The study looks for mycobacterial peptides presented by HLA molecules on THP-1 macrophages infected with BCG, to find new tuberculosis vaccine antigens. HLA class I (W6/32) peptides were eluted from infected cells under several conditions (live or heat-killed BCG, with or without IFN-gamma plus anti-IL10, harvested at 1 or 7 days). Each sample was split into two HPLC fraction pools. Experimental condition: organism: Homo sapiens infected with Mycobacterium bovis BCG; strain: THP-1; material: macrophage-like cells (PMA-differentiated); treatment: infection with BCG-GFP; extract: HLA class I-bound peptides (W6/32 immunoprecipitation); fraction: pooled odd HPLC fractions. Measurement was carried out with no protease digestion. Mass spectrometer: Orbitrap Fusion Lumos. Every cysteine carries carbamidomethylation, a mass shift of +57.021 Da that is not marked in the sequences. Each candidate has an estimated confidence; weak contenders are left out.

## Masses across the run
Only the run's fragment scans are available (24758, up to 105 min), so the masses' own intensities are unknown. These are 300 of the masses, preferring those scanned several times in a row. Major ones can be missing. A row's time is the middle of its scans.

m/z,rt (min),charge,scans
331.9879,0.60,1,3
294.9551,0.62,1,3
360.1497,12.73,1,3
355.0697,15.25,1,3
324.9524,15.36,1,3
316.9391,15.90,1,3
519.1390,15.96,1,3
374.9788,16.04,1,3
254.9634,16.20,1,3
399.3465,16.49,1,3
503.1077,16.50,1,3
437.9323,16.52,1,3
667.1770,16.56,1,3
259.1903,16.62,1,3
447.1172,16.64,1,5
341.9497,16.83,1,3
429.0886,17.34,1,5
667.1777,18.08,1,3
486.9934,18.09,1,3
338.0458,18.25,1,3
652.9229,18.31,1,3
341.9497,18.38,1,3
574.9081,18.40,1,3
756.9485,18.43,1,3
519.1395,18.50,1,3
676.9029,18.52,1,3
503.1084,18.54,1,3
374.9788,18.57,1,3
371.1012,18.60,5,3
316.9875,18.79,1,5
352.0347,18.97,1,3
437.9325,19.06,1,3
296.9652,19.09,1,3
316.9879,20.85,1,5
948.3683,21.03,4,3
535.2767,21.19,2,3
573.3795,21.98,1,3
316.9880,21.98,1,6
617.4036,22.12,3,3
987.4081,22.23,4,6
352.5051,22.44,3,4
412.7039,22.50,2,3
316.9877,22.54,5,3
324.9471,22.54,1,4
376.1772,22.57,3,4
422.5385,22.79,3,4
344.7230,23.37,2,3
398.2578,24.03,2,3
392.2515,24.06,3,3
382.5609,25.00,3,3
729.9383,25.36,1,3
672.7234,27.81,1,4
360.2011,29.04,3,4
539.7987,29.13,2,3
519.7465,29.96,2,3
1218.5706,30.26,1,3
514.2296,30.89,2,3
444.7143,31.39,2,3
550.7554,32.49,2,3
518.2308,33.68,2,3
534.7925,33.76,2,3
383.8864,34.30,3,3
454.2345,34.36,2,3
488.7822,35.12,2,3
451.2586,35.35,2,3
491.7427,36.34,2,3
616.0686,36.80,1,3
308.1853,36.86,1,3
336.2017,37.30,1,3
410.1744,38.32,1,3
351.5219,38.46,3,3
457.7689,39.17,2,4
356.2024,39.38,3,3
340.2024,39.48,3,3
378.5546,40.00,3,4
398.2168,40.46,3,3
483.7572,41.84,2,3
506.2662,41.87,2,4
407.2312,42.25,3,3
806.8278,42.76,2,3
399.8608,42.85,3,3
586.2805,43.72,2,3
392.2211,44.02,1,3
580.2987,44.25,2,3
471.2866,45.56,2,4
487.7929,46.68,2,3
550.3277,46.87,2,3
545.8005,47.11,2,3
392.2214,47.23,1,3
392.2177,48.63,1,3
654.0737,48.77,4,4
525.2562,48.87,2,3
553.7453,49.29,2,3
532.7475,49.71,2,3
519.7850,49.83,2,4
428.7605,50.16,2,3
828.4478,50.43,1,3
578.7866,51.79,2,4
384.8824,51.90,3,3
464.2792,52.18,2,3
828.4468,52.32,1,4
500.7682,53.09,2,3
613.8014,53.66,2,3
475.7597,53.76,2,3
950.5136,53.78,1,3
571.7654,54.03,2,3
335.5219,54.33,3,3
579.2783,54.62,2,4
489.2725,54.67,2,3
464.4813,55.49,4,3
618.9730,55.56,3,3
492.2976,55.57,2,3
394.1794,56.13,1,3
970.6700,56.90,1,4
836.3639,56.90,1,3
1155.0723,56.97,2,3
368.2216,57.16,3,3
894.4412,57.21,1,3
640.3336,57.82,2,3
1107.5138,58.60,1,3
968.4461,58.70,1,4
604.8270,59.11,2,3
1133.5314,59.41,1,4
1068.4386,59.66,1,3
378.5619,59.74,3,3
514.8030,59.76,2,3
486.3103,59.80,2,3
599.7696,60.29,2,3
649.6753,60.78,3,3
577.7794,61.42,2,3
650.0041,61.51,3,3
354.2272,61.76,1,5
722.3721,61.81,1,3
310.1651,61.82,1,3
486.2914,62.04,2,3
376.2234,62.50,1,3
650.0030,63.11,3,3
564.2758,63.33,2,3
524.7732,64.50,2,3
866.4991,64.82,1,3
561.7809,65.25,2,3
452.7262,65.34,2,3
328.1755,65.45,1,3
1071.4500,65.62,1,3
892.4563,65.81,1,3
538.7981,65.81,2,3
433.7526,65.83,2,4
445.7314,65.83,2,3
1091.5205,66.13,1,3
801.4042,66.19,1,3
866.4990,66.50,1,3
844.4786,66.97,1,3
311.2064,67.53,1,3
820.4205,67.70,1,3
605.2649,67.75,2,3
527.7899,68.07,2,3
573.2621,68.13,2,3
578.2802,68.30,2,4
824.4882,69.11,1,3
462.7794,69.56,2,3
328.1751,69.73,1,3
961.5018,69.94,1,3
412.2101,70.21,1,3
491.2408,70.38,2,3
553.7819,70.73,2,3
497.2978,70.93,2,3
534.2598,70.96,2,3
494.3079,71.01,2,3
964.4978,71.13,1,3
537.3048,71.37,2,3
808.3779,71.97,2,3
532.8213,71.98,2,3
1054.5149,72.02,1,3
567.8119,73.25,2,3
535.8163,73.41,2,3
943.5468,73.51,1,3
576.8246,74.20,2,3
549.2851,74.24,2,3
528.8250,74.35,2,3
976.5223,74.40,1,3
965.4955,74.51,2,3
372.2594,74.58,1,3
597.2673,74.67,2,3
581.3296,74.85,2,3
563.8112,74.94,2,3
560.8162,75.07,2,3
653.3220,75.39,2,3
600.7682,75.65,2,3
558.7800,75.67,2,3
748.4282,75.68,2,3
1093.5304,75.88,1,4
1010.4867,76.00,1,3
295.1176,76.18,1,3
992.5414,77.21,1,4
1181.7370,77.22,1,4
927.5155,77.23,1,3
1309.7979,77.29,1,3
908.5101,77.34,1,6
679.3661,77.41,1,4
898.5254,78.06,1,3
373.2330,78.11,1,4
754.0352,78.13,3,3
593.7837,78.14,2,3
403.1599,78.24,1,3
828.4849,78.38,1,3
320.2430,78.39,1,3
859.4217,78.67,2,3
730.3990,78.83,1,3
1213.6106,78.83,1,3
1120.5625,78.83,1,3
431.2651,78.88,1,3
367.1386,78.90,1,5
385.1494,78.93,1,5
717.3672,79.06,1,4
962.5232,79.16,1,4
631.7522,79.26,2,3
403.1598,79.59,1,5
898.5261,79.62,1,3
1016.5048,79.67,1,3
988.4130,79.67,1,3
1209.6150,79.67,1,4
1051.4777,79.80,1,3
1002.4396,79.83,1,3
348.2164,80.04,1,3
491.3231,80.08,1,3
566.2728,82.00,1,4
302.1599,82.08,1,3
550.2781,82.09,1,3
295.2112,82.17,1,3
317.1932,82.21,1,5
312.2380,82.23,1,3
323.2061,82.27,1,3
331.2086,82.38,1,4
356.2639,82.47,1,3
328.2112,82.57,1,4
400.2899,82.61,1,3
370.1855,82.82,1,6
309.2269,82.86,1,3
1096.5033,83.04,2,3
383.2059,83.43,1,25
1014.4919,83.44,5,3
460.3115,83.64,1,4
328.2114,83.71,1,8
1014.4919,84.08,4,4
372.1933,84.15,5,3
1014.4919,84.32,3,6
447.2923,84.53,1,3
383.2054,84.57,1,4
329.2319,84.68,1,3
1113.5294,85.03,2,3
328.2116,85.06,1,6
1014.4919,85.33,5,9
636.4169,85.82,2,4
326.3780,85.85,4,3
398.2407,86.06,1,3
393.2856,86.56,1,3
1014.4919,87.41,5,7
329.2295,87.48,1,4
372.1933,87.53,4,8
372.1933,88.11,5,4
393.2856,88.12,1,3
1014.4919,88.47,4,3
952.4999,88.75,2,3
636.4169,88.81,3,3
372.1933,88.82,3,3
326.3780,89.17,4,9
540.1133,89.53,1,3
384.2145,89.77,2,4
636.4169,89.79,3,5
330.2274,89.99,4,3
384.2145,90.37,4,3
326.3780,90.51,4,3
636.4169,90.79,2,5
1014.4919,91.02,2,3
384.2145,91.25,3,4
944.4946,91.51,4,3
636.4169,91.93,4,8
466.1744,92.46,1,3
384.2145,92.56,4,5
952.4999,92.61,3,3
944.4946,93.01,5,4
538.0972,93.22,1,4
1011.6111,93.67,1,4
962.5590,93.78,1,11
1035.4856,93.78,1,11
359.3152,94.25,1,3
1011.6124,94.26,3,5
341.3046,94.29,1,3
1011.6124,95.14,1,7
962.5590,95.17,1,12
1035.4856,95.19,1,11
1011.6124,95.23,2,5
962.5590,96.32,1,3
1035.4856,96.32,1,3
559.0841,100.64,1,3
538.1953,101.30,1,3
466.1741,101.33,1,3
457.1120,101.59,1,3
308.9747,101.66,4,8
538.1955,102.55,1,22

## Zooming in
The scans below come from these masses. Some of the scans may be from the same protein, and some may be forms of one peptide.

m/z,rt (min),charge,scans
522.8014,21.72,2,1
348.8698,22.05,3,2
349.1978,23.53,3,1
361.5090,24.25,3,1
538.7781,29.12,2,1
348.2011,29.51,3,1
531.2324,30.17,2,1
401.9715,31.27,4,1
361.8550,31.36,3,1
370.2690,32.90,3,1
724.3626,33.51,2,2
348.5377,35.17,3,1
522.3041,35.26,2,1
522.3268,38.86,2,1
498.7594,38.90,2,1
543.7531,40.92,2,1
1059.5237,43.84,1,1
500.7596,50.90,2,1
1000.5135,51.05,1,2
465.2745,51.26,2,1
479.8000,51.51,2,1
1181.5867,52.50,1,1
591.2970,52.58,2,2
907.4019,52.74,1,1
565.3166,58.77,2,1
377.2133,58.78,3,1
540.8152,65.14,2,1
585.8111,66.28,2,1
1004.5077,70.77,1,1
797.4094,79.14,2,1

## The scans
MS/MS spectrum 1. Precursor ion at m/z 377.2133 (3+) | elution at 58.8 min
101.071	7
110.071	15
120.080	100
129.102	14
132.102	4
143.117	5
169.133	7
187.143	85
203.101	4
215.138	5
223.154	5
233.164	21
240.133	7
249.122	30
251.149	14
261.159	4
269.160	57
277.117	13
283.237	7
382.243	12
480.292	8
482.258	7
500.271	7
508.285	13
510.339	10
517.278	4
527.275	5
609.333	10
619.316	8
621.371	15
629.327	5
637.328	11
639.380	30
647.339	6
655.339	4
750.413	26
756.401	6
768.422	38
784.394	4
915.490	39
Fragment ions:
y1: 132.102
y2: 269.160
y3: 382.243
y4: 510.339
y5: 639.380
y6: 768.422
y7: 915.490
b2: 215.138
y2-18: 251.149
y5-18: 621.371
y6-18: 750.413
a2: 187.143
int. LF-28: 233.164
int. FE-28: 249.122
int. LF: 261.159
int. FE: 277.117
int. EEKI: 500.271
int. EKIH: 508.285
imm(H): 110.071
imm(F): 120.080
Peptide matches:
1. TLFEEKIHL: 99%
From: Glutamate--cysteine ligase catalytic subunit (GCLC, P48506, Homo sapiens)

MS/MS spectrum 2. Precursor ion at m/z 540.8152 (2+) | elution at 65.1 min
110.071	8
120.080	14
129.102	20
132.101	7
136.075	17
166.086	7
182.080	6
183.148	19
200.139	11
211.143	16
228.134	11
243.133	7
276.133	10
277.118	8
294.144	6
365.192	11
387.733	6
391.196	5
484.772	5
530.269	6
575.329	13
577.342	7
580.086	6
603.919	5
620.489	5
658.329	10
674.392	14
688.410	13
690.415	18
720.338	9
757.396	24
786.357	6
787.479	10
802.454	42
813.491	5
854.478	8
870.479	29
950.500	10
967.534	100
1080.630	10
Fragment ions:
y1: 166.086
y2: 294.144
y4: 530.269
y5: 658.329
y6: 757.396
y7: 870.479
y8: 967.534
b2: 211.143
b6: 688.410
b7: 787.479
y2-18: 276.133
y2-17: 277.118
y8-17: 950.500
a2: 183.148
int. VQ-28: 200.139
int. VQ: 228.134
int. VQH: 365.192
int. PLVQH: 575.329
int. PLVQHV: 674.392
imm(H): 110.071
imm(F): 120.080
Peptide matches:
1. LPLVQHVQF: 99%
From: Mediator of RNA polymerase II transcription subunit 12 (MED12, Q93074, Homo sapiens)

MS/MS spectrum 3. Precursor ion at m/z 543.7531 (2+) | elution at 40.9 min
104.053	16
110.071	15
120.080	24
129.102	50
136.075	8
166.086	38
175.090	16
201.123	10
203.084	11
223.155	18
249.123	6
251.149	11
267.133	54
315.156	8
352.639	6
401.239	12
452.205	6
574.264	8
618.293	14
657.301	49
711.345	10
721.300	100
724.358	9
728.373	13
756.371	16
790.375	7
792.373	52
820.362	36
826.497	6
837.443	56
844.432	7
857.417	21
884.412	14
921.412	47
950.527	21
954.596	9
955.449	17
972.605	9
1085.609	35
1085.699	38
Fragment ions:
y1: 166.086
y2: 267.133
y7: 884.412
y8: 955.449
b2: 203.084
b5: 574.264
b6: 721.300
b7: 820.362
b8: 921.412
y2-18: 249.123
b6-64: 657.301
b6-17(2+): 352.639
b7-64: 756.371
b8-64: 857.417
b8-18(2+): 452.205
a2: 175.090
a7: 792.373
int. VT: 201.123
imm(M): 104.053
imm(F): 120.080
Peptide matches:
1. MAKENM[Oxidation]VTF: 99%
From: Phospholipid phosphatase-related protein type 3 (PLPPR3, Q6T4P5, Homo sapiens)

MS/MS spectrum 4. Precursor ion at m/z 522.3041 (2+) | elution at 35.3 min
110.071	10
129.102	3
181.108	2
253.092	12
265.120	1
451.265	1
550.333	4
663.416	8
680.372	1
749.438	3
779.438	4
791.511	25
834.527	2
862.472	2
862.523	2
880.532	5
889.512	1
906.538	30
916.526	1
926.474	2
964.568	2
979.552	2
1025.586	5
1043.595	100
Fragment ions:
y3: 451.265
y4: 550.333
y5: 663.416
y6: 791.511
y7: 906.538
b2: 253.092
b6: 749.438
b7: 862.523
y7-17: 889.512
a7: 834.527
precursor: 1043.595
imm(H): 110.071
Peptide matches:
1. HDKLVRLY: 99%
From: Tyrosine-protein kinase Lyn (LYN, P07948, Homo sapiens)

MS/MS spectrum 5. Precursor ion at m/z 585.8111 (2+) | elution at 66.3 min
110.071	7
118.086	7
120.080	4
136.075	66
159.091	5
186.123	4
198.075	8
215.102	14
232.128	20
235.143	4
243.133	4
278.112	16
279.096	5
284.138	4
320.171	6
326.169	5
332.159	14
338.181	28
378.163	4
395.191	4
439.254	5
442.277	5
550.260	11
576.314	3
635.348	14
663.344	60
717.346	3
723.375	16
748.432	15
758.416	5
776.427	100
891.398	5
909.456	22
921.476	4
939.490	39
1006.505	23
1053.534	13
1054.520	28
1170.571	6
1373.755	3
Fragment ions:
y1: 118.086
y2: 232.128
y3: 395.191
b3: 338.181
b5: 550.260
b6: 663.344
b7: 776.427
b8: 939.490
b9: 1053.534
y2-17: 215.102
y3-17: 378.163
b3-18: 320.171
b7-18: 758.416
b8-18: 921.476
a6: 635.348
a7: 748.432
int. YN: 278.112
int. PDL: 326.169
int. PDLI: 439.254
imm(H): 110.071
imm(Y): 136.075
Peptide matches:
1. SLHPDLIYNV: 99%
From: Coronin-1B (CORO1B, Q9BR76, Homo sapiens)

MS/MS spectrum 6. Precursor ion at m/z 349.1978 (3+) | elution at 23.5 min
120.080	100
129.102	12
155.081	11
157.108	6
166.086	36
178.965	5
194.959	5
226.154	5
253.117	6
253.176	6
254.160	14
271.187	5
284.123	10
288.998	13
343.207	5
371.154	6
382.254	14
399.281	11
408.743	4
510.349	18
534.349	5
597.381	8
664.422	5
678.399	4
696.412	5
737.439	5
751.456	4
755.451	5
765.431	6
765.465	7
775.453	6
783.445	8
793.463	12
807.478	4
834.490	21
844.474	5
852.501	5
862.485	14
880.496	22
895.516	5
Fragment ions:
y1: 166.086
y2: 253.117
b7: 793.463
b8: 880.496
y7-18(2+): 408.743
b7-18: 775.453
b8-18: 862.485
a7: 765.465
a8: 852.501
imm(F): 120.080
Peptide matches:
1. NPPLKSRSF: 70%
2. PRVALQQSF: 10%
3. NPPLKRSSF: 5%
4. none of these: 15%
From: Oxysterol-binding protein-related protein 11 (OSBPL11, Q9BXB4, Homo sapiens), if the peptide is right

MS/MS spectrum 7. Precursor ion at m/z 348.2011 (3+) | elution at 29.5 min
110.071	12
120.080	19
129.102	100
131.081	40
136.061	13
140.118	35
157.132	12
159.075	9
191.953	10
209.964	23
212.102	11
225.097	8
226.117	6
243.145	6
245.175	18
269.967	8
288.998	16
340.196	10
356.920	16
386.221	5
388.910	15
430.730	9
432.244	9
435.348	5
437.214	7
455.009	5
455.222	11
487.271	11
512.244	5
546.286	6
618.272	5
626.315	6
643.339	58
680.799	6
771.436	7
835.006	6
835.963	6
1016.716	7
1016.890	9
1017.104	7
Fragment ions:
y4: 432.244
y5: 546.286
y6: 643.339
y7: 771.436
y7(2+): 386.221
b2: 159.075
y6-17: 626.315
a2: 131.081
int. KPN: 340.196
int. PNKD: 455.222
int. PNKDG: 512.244
Peptide matches:
1. SAIKPNKDGL: 99%
From: Mis18-binding protein 1 (MIS18BP1, Q6P0N0, Homo sapiens)

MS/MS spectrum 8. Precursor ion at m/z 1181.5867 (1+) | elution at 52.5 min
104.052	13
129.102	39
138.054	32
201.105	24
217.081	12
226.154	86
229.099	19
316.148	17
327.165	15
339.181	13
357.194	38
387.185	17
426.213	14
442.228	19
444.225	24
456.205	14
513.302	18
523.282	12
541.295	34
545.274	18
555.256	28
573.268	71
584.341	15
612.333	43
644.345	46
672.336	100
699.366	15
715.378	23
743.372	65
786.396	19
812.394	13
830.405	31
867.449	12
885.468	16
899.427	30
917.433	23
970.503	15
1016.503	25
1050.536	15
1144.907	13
Fragment ions:
y10: 1050.536
b2: 229.099
b3: 357.194
b4: 444.225
b5: 573.268
b6: 672.336
b7: 743.372
b8: 830.405
b9: 917.433
b10: 1016.503
b5-18: 555.256
b8-18: 812.394
b9-18: 899.427
a2: 201.105
a5: 545.274
a7: 715.378
int. SE: 217.081
int. PK: 226.154
int. SEV: 316.148
int. SEVA: 387.185
int. PKSE: 442.228
int. PKSEV: 541.295
int. PKSEVA: 612.333
imm(M): 104.052
Peptide matches:
1. MPKSEVASSVF: 99%
From: Oxysterol-binding protein-related protein 11 (OSBPL11, Q9BXB4, Homo sapiens)

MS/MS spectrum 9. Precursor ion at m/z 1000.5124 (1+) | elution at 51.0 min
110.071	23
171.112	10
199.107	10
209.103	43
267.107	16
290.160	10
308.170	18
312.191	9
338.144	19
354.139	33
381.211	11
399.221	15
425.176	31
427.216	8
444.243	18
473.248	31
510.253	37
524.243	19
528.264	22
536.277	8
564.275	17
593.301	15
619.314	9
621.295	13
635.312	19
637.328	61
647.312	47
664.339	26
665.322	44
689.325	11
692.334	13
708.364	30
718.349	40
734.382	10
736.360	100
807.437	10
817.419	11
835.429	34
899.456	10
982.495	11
Fragment ions:
y4: 473.248
y6: 689.325
y8: 899.456
b2: 199.107
b3: 312.191
b4: 399.221
b5: 528.264
b6: 665.322
b7: 736.360
b8: 835.429
b4-18: 381.211
b5-18: 510.253
b6-18: 647.312
b7-18: 718.349
b8-18: 817.419
a2: 171.112
a6: 637.328
a7: 708.364
a8: 807.437
precursor-18: 982.495
int. HA: 209.103
int. EH: 267.107
int. HAV: 308.170
int. EHA: 338.144
int. SEH: 354.139
int. SEHA: 425.176
int. PISE: 427.216
int. PISEH: 564.275
int. PISEHA: 635.312
imm(H): 110.071
Peptide matches:
1. TPISEHAVF: 99%
From: Leucine--tRNA ligase, cytoplasmic (LARS1, Q9P2J5, Homo sapiens)

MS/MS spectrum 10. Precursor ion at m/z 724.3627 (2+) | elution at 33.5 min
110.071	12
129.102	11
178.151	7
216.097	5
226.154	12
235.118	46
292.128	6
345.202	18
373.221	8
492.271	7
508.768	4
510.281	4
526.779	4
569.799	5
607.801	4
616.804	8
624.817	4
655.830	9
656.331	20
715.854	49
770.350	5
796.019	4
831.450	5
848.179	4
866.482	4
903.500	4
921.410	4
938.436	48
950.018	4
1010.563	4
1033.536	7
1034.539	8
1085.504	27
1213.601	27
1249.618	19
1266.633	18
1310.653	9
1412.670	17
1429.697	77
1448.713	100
Fragment ions:
y7: 770.350
y9: 938.436
y10: 1085.504
y11: 1213.601
y12: 1310.653
y12(2+): 655.830
b2: 235.118
b4: 510.281
b11(2+): 569.799
b12: 1266.633
y2-18: 292.128
y9-17: 921.410
b3-18: 345.202
b4-18: 492.271
b10-18: 1033.536
b12-17: 1249.618
b12-18(2+): 624.817
int. SQ: 216.097
int. PK: 226.154
int. PKF: 373.221
imm(H): 110.071
b10-18+i: 1034.539
Peptide matches:
1. HPKFPAGGKMSQY: 99%
From: NADH-cytochrome b5 reductase 3 (CYB5R3, P00387, Homo sapiens)

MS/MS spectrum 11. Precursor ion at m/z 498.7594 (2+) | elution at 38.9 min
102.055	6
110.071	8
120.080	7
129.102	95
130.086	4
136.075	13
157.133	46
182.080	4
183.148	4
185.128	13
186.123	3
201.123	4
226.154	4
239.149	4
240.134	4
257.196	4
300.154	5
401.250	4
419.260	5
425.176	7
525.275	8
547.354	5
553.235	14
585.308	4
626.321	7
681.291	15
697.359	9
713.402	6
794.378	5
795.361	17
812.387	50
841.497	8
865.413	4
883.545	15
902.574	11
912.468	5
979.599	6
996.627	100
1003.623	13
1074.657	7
Fragment ions:
y4: 525.275
y5: 626.321
y6: 697.359
y7: 812.387
b2: 185.128
b3: 300.154
b8: 865.413
y7-18: 794.378
y7-17: 795.361
a2: 157.133
int. DATH: 425.176
imm(H): 110.071
Peptide matches:
1. ALDATHQQL: 99%
From: Zinc finger protein 281 (ZNF281, Q9Y2X9, Homo sapiens)

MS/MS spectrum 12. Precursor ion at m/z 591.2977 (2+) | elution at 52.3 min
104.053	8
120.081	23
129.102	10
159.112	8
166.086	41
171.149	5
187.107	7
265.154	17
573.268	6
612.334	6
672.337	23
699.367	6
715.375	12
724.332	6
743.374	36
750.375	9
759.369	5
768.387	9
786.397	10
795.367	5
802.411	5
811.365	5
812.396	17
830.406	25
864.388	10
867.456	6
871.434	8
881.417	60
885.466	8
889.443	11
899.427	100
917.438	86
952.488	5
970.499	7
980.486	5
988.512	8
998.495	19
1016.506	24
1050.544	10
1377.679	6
The same neutral mass as scan 8, in a different charge state and at about the same time. The peaks in common include that scan's b5, b6, b7, b8, b9, b10 and y10.
Fragment ions:
y1: 166.086
y2: 265.154
y10: 1050.544
b5: 573.268
b6: 672.337
b7: 743.374
b8: 830.406
b9: 917.438
b10: 1016.506
b8-18: 812.396
b9-18: 899.427
b10-18: 998.495
a7: 715.375
a8: 802.411
a9: 889.443
a10: 988.512
int. SV-28: 159.112
int. SV: 187.107
int. PKSEVA: 612.334
imm(M): 104.053
imm(F): 120.081
Peptide matches:
1. MPKSEVASSVF: 99%
From: Oxysterol-binding protein-related protein 11 (OSBPL11, Q9BXB4, Homo sapiens)

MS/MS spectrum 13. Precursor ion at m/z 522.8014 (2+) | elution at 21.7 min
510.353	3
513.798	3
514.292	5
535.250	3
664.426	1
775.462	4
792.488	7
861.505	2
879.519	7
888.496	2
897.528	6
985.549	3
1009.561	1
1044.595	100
Fragment ions:
y5: 535.250
y8: 888.496
b4: 510.353
b6: 664.426
b7: 792.488
b8: 879.519
b7-17: 775.462
b8-18: 861.505
precursor-18(2+): 513.798
precursor-17(2+): 514.292
precursor: 1044.595
Peptide matches:
1. RPKKPGQSF: 99%
From: U2 snRNP-associated SURP motif-containing protein (U2SURP, O15042, Homo sapiens)

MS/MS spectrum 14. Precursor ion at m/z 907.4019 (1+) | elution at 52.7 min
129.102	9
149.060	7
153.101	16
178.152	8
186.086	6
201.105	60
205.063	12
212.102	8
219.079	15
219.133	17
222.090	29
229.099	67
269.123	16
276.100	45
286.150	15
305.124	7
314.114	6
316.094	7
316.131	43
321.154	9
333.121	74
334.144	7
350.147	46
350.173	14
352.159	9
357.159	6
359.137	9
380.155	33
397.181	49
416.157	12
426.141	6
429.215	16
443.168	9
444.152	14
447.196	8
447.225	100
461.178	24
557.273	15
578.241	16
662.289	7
Fragment ions:
y2: 219.133
y3: 350.173
y4: 447.225
b3: 276.100
b4: 333.121
b5: 461.178
y4-18: 429.215
y5-18: 557.273
b3-64: 212.102
b4-64: 269.123
b5-64: 397.181
b5-18: 443.168
b5-17: 444.152
a4: 305.124
int. PMS: 316.131
int. QPM: 357.159
Peptide matches:
1. GAM[Oxidation]GQPMSL: 99%
From: Mediator of RNA polymerase II transcription subunit 15 (MED15, Q96RN5, Homo sapiens)

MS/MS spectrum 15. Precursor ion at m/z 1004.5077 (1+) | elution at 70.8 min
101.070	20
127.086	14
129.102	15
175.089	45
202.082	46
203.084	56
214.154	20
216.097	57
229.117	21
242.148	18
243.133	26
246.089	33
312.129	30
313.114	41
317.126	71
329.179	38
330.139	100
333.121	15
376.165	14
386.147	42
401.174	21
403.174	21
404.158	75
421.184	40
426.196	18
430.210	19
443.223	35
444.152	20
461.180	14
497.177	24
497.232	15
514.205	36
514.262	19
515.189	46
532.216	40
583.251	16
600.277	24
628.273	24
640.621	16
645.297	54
Fragment ions:
b2: 203.084
b3: 317.126
b4: 404.158
b5: 532.216
b6: 645.297
y2-18: 229.117
b4-18: 386.147
b5-18: 514.205
b5-17: 515.189
b6-17: 628.273
a2: 175.089
a4: 376.165
int. NSQ-18: 312.129
int. SQI: 329.179
int. NSQ: 330.139
int. MNS: 333.121
int. NSQI: 443.223
int. MNSQ: 461.180
imm(Q): 101.070
Peptide matches:
1. AMNSQILEV: 99%
From: Zinc finger protein 292 (ZNF292, O60281, Homo sapiens)

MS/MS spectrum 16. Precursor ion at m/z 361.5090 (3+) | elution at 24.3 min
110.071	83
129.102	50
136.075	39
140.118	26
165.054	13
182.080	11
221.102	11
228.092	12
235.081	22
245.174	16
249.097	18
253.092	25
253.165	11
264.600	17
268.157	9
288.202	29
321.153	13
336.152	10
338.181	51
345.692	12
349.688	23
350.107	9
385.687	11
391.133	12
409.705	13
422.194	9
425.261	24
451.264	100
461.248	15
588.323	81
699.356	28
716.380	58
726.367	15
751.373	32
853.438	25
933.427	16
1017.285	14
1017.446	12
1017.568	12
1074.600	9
Fragment ions:
y1: 182.080
y2: 338.181
y3: 451.264
y4: 588.323
y5: 716.380
y6: 853.438
y2-17: 321.153
y5-17: 699.356
b3-17: 350.107
int. DH: 253.092
imm(H): 110.071
imm(Y): 136.075
Peptide matches:
1. NDHQHIRY: 99%
From: Galactose-1-phosphate uridylyltransferase (GALT, P07902, Homo sapiens)

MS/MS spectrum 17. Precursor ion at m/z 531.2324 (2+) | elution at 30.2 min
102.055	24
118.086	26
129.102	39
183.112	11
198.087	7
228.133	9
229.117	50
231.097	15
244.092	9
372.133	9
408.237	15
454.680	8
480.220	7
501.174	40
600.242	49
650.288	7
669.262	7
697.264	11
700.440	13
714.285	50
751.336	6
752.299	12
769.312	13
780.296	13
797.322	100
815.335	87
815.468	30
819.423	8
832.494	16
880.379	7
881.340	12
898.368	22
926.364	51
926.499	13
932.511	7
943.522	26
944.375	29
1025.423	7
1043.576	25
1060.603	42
Fragment ions:
y1: 118.086
b3: 372.133
b4: 501.174
b5: 600.242
b6: 714.285
b7: 815.335
b8: 944.375
y2-18: 229.117
b6-64: 650.288
b6-17: 697.264
b7-64: 751.336
b7-18: 797.322
b8-64: 880.379
b8-18: 926.364
int. TE: 231.097
int. HEVN: 480.220
imm(E): 102.055
Peptide matches:
1. SM[Oxidation]HEVNTEV: 99%
From: Sodium/calcium exchanger 1 (SLC8A1, P32418, Homo sapiens)

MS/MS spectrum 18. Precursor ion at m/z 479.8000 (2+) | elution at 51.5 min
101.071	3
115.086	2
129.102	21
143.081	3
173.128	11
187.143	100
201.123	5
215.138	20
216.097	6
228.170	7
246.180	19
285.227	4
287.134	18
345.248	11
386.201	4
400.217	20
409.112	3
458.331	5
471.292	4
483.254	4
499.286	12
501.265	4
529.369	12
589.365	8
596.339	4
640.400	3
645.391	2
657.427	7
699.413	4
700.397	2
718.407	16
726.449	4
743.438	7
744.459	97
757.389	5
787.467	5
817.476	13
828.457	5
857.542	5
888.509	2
Fragment ions:
y2: 246.180
y3: 345.248
y4: 458.331
y5: 529.369
y6: 657.427
y7: 744.459
y8: 857.542
b2: 215.138
b5: 501.265
y2-18: 228.170
y6-17: 640.400
y7-18: 726.449
b5-18: 483.254
b6-18: 596.339
a2: 187.143
int. LS-28: 173.128
int. LS: 201.123
int. SQ: 216.097
int. SQA: 287.134
int. LSQA: 400.217
imm(Q): 101.071
Peptide matches:
1. TLSQAIVKV: 99%
From: U2 snRNP-associated SURP motif-containing protein (U2SURP, O15042, Homo sapiens)

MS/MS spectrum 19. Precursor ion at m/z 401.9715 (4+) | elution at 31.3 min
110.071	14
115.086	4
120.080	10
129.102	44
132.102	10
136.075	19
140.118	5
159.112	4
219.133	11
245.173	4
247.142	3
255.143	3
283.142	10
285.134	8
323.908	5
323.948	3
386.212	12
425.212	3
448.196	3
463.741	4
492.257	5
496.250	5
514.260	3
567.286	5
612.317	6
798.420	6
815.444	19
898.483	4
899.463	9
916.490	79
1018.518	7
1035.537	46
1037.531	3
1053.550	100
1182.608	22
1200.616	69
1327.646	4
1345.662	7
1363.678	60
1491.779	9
Fragment ions:
y4: 386.212
y8: 815.444
y9: 916.490
y10: 1053.550
y11: 1200.616
y12: 1363.678
y13: 1491.779
y6-17: 612.317
y8-17: 798.420
y9-18: 898.483
y9-17: 899.463
y10-18: 1035.537
y11-18: 1182.608
y12-18: 1345.662
int. FH: 285.134
int. HTSV: 425.212
int. YFH: 448.196
imm(H): 110.071
imm(F): 120.080
imm(Y): 136.075
Peptide matches:
1. LKYFHTSVSRPGRG: 99%
From: HLA class I histocompatibility antigen, alpha chain E (HLA-E, P13747, Homo sapiens)

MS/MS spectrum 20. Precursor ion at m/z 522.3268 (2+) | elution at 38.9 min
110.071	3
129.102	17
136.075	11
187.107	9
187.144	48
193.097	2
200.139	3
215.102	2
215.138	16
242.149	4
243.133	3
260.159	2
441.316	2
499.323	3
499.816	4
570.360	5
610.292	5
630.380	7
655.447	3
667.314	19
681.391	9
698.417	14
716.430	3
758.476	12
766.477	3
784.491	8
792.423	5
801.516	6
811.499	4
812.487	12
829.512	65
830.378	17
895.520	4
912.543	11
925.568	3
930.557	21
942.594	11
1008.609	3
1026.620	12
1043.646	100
Fragment ions:
y2: 260.159
y5: 630.380
y6: 758.476
y7: 829.512
y8: 942.594
b2: 215.138
b6: 655.447
b7: 784.491
b8: 912.543
y2-18: 242.149
y2-17: 243.133
y7-18: 811.499
y7-17: 812.487
y8-17: 925.568
b7-18: 766.477
b8-17: 895.520
a2: 187.144
precursor: 1043.646
int. AK: 200.139
int. LAKK: 441.316
int. KKLE: 499.323
Peptide matches:
1. TLAKKLEQI: 99%
From: Serologically defined colon cancer antigen 8 (SDCCAG8, Q86SQ7, Homo sapiens)

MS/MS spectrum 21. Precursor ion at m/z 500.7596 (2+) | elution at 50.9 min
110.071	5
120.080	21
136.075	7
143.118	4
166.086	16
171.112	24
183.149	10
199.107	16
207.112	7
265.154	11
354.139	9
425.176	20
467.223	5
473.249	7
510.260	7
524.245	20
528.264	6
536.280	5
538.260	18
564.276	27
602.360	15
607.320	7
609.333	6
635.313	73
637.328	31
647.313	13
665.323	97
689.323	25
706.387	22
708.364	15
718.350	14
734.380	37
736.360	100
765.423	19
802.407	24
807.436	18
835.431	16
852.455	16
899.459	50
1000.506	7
Same neutral mass as scan 9, at another charge and at about the same time. The peaks in common include that scan's b2, b5, b6, b7, b8, y4, y6 and y8.
Fragment ions:
y1: 166.086
y2: 265.154
y4: 473.249
y6: 689.323
y7: 802.407
y8: 899.459
b2: 199.107
b5: 528.264
b6: 665.323
b7: 736.360
b8: 835.431
b6-18: 647.313
b7-18: 718.350
a2: 171.112
a6: 637.328
a7: 708.364
a8: 807.436
precursor: 1000.506
int. SEH: 354.139
int. SEHA: 425.176
int. ISEH: 467.223
int. PISEH: 564.276
int. PISEHA: 635.313
imm(H): 110.071
imm(F): 120.080
Peptide matches:
1. TPISEHAVF: 99%
From: Leucine--tRNA ligase, cytoplasmic (LARS1, Q9P2J5, Homo sapiens)

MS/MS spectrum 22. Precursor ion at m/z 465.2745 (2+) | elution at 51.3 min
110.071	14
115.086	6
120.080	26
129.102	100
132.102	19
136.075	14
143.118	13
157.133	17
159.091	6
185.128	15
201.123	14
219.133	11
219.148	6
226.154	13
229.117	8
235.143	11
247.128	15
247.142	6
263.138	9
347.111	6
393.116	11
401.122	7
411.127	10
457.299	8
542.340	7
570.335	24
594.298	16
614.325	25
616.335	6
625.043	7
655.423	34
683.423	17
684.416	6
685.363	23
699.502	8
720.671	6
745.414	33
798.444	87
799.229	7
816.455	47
Fragment ions:
y1: 132.102
y2: 247.128
y7: 745.414
y8: 816.455
b2: 185.128
b6: 570.335
b7: 683.423
b8: 798.444
y2-18: 229.117
a2: 157.133
a6: 542.340
a7: 655.423
Peptide matches:
1. IATRAGLDL: 45%
2. LAARASLDL: 35%
3. IARQTIDL: 5%
4. none of these: 15%
The evidence is split between these peptides.

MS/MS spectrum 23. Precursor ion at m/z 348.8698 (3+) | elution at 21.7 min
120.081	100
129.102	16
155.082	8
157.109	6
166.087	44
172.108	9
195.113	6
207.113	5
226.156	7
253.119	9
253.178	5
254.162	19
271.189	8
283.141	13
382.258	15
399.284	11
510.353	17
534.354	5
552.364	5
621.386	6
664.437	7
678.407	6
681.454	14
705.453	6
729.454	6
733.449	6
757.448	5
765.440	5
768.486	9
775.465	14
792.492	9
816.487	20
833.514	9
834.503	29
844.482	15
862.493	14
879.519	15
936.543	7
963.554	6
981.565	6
Same neutral mass as scan 13, at another charge and at about the same time. Shared peaks include that scan's b4, b7 and b8.
Fragment ions:
y1: 166.087
y2: 253.119
b2: 254.162
b3: 382.258
b4: 510.353
b7: 792.492
b8: 879.519
b7-17: 775.465
b8-17: 862.493
int. PG: 155.082
int. PK: 226.156
int. PGQ: 283.141
imm(F): 120.081
Peptide matches:
1. RPKKPGQSF: 99%
From: U2 snRNP-associated SURP motif-containing protein (U2SURP, O15042, Homo sapiens)

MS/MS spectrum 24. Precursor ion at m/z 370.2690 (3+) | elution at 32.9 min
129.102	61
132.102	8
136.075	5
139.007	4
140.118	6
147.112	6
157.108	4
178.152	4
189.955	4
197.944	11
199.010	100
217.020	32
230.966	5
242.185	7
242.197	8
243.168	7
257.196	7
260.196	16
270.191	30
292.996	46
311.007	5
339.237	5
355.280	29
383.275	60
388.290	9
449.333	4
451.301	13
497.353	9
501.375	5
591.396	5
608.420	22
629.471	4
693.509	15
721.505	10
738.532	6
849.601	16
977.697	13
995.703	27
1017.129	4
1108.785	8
Fragment ions:
y1: 132.102
y2: 260.196
y3: 388.290
y4: 501.375
y5: 629.471
b2: 270.191
b3: 383.275
b5: 608.420
b6: 721.505
b7: 849.601
b8: 977.697
y2-18: 242.185
y2-17: 243.168
b5-17: 591.396
a2: 242.197
a3: 355.280
a6: 693.509
precursor: 1108.785
int. LPK: 339.237
Peptide matches:
1. RLLPKLKKI: 99%
From: Mis18-binding protein 1 (MIS18BP1, Q6P0N0, Homo sapiens)

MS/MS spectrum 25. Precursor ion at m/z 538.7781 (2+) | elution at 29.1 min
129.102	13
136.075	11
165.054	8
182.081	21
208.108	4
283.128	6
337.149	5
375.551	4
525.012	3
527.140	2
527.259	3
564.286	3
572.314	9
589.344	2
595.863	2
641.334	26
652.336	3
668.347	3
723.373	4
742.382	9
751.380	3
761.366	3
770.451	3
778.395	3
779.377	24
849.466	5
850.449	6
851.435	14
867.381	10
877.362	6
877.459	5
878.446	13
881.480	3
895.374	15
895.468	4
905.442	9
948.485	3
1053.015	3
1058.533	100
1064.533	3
Fragment ions:
y1: 182.081
y5: 652.336
y6: 723.373
y7: 851.435
y8: 948.485
b6: 668.347
b8: 895.468
b2-18: 208.108
b3-17: 337.149
b5-17: 564.286
b7-18: 778.395
b7-17: 779.377
b8-18: 877.459
b8-17: 878.446
imm(Y): 136.075
Peptide matches:
1. QPQARSQVY: 99%
From: Retinoblastoma-like protein 2 (RBL2, Q08999, Homo sapiens)

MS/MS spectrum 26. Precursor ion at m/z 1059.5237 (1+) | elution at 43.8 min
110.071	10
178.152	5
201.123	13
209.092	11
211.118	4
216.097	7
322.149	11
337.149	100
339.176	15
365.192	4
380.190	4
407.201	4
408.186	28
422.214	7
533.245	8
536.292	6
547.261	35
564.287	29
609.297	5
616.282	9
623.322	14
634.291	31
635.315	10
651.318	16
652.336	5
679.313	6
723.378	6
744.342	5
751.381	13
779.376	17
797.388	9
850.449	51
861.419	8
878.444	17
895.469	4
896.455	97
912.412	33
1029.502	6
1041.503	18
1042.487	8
Compared with scan 25, this peptide measures about 17.03 Da lighter. Shared peaks include that scan's y5 and y6. Shifted by that mass: scan 25's b6 to 651.318, b8 to 878.444.
Fragment ions:
y5: 652.336
y6: 723.378
b2: 209.092
b3: 337.149
b4: 408.186
b5: 564.287
b6: 651.318
b7: 779.376
b8: 878.444
y5-17: 635.315
b5-17: 547.261
b6-17: 634.291
b8-17: 861.419
a4: 380.190
a5: 536.292
a6: 623.322
a7: 751.381
a8: 850.449
precursor-18: 1041.503
precursor-17: 1042.487
int. SQ: 216.097
Peptide matches:
1. [Gln->pyro-Glu]-QPQARSQVY: 99%
From: Retinoblastoma-like protein 2 (RBL2, Q08999, Homo sapiens)

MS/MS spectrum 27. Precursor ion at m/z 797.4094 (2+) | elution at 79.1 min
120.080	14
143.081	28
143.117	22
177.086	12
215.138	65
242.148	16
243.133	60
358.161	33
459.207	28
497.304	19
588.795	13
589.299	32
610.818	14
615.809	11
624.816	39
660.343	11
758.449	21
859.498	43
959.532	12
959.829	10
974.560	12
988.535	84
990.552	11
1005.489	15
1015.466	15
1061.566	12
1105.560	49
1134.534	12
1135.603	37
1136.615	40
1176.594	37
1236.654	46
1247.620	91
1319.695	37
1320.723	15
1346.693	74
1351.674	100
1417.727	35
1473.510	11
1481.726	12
Fragment ions:
y2: 177.086
y8: 758.449
y9: 859.498
y10: 988.535
y11: 1135.603
y12: 1236.654
y13: 1351.674
b2: 243.133
b3: 358.161
b4: 459.207
b9: 1105.560
b10: 1176.594
b10(2+): 588.795
b11: 1247.620
b12: 1346.693
b13: 1417.727
b11-17(2+): 615.809
a2: 215.138
int. AA: 143.081
int. AAV: 242.148
imm(F): 120.080
y11+i: 1136.615
Peptide matches:
1. IEDTFETLRAAVAAS: 99%
From: Transforming growth factor-beta-induced protein ig-h3 (TGFBI, Q15582, Homo sapiens)

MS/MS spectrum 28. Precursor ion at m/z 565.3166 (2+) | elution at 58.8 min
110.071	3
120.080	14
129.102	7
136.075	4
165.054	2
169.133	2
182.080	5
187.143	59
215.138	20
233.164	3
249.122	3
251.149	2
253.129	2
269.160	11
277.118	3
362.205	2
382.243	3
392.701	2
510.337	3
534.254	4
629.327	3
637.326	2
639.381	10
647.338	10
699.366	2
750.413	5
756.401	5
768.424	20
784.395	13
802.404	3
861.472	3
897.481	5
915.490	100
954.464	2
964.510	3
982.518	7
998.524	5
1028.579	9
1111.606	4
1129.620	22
Same neutral mass as scan 1, at another charge and at about the same time. The peaks in common include scan 1's b2, y2, y3, y4, y5, y6 and y7.
Fragment ions:
y2: 269.160
y3: 382.243
y4: 510.337
y5: 639.381
y6: 768.424
y7: 915.490
y8: 1028.579
b2: 215.138
b3: 362.205
b7: 861.472
b8: 998.524
y2-18: 251.149
y6-18: 750.413
y7-18: 897.481
a2: 187.143
precursor: 1129.620
int. FE-28: 249.122
int. FE: 277.118
int. FEEK: 534.254
imm(H): 110.071
imm(F): 120.080
Peptide matches:
1. TLFEEKIHL: 99%
From: Glutamate--cysteine ligase catalytic subunit (GCLC, P48506, Homo sapiens)

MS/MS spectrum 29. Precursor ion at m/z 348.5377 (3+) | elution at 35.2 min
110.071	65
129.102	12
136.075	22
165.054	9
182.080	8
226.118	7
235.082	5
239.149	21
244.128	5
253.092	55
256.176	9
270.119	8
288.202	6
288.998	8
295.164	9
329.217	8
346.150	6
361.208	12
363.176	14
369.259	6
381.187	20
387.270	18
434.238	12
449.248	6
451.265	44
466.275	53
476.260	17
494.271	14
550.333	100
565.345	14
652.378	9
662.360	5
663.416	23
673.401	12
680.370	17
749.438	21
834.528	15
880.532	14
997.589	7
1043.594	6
Same neutral mass as scan 4, in a different charge state and at about the same time. Shared peaks include scan 4's b2, b6, y3, y4 and y5.
Fragment ions:
y1: 182.080
y2: 295.164
y3: 451.265
y4: 550.333
y5: 663.416
b2: 253.092
b3: 381.187
b4: 494.271
b6: 749.438
y3-17: 434.238
b2-18: 235.082
b3-18: 363.176
b4-18: 476.260
a4: 466.275
precursor: 1043.594
int. DK: 244.128
int. VR: 256.176
int. LVR: 369.259
imm(H): 110.071
imm(Y): 136.075
Peptide matches:
1. HDKLVRLY: 99%
From: Tyrosine-protein kinase Lyn (LYN, P07948, Homo sapiens)

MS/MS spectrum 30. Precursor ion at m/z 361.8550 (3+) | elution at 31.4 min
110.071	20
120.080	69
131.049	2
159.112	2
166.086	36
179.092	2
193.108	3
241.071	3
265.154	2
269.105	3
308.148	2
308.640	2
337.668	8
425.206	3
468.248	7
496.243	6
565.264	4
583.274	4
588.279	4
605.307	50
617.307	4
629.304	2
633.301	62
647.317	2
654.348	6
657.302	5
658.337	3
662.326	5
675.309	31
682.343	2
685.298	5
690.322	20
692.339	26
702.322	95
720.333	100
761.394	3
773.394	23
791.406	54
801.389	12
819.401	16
Fragment ions:
y1: 166.086
y2: 265.154
b2: 269.105
b3: 425.206
b4: 496.243
b5: 633.301
b6: 720.333
b7: 819.401
b5-18(2+): 308.148
b5-17(2+): 308.640
b6-18: 702.322
b7-18: 801.389
a4: 468.248
a5: 605.307
a6: 692.339
a7: 791.406
imm(H): 110.071
imm(F): 120.080
Peptide matches:
1. HMRAHSVVF: 99%
From: Zinc finger protein 516 (ZNF516, Q92618, Homo sapiens)

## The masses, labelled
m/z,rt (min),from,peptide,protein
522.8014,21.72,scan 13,RPKKPGQSF,U2SURP
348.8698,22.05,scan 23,RPKKPGQSF,U2SURP
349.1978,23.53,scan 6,NPPLKSRSF (uncertain),"OSBPL11, if the peptide is right"
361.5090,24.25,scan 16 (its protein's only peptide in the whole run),NDHQHIRY,GALT (rests on one peptide)
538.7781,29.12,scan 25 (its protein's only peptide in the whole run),QPQARSQVY,RBL2 (rests on one peptide)
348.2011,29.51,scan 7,SAIKPNKDGL,MIS18BP1
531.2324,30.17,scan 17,SM[Oxidation]HEVNTEV,SLC8A1
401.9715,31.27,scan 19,LKYFHTSVSRPGRG,HLA-E
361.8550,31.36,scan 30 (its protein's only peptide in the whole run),HMRAHSVVF,ZNF516 (rests on one peptide)
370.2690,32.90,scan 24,RLLPKLKKI,MIS18BP1
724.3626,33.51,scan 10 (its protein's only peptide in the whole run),HPKFPAGGKMSQY,CYB5R3 (rests on one peptide)
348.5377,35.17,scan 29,HDKLVRLY,LYN
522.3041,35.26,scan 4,HDKLVRLY,LYN
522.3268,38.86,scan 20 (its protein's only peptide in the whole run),TLAKKLEQI,SDCCAG8 (rests on one peptide)
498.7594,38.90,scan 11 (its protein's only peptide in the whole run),ALDATHQQL,ZNF281 (rests on one peptide)
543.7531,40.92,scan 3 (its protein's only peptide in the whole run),MAKENM[Oxidation]VTF,PLPPR3 (rests on one peptide)
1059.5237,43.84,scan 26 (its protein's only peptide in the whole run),[Gln->pyro-Glu]-QPQARSQVY,RBL2 (rests on one peptide)
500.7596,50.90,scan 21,TPISEHAVF,LARS1
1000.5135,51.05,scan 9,TPISEHAVF,LARS1
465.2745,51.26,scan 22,IATRAGLDL (only a guess),-
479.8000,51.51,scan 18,TLSQAIVKV,U2SURP
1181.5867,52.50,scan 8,MPKSEVASSVF,OSBPL11
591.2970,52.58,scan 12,MPKSEVASSVF,OSBPL11
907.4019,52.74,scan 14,GAM[Oxidation]GQPMSL,MED15
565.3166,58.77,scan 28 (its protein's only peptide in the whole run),TLFEEKIHL,GCLC (rests on one peptide)
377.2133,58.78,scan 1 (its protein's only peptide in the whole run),TLFEEKIHL,GCLC (rests on one peptide)
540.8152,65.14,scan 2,LPLVQHVQF,MED12
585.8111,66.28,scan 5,SLHPDLIYNV,CORO1B
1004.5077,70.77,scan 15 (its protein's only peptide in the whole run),AMNSQILEV,ZNF292 (rests on one peptide)
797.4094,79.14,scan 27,IEDTFETLRAAVAAS,TGFBI

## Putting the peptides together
- Scans 7 and 24: 2 peptides of Mis18-binding protein 1 (MIS18BP1, Q6P0N0, Homo sapiens). These scans cover residues 93-102 and 746-754 of its 1132 residues.
- Scans 13, 18 and 23: 2 peptides of U2 snRNP-associated SURP motif-containing protein (U2SURP, O15042, Homo sapiens). These scans cover residues 411-419 and 863-871 of its 1029 residues.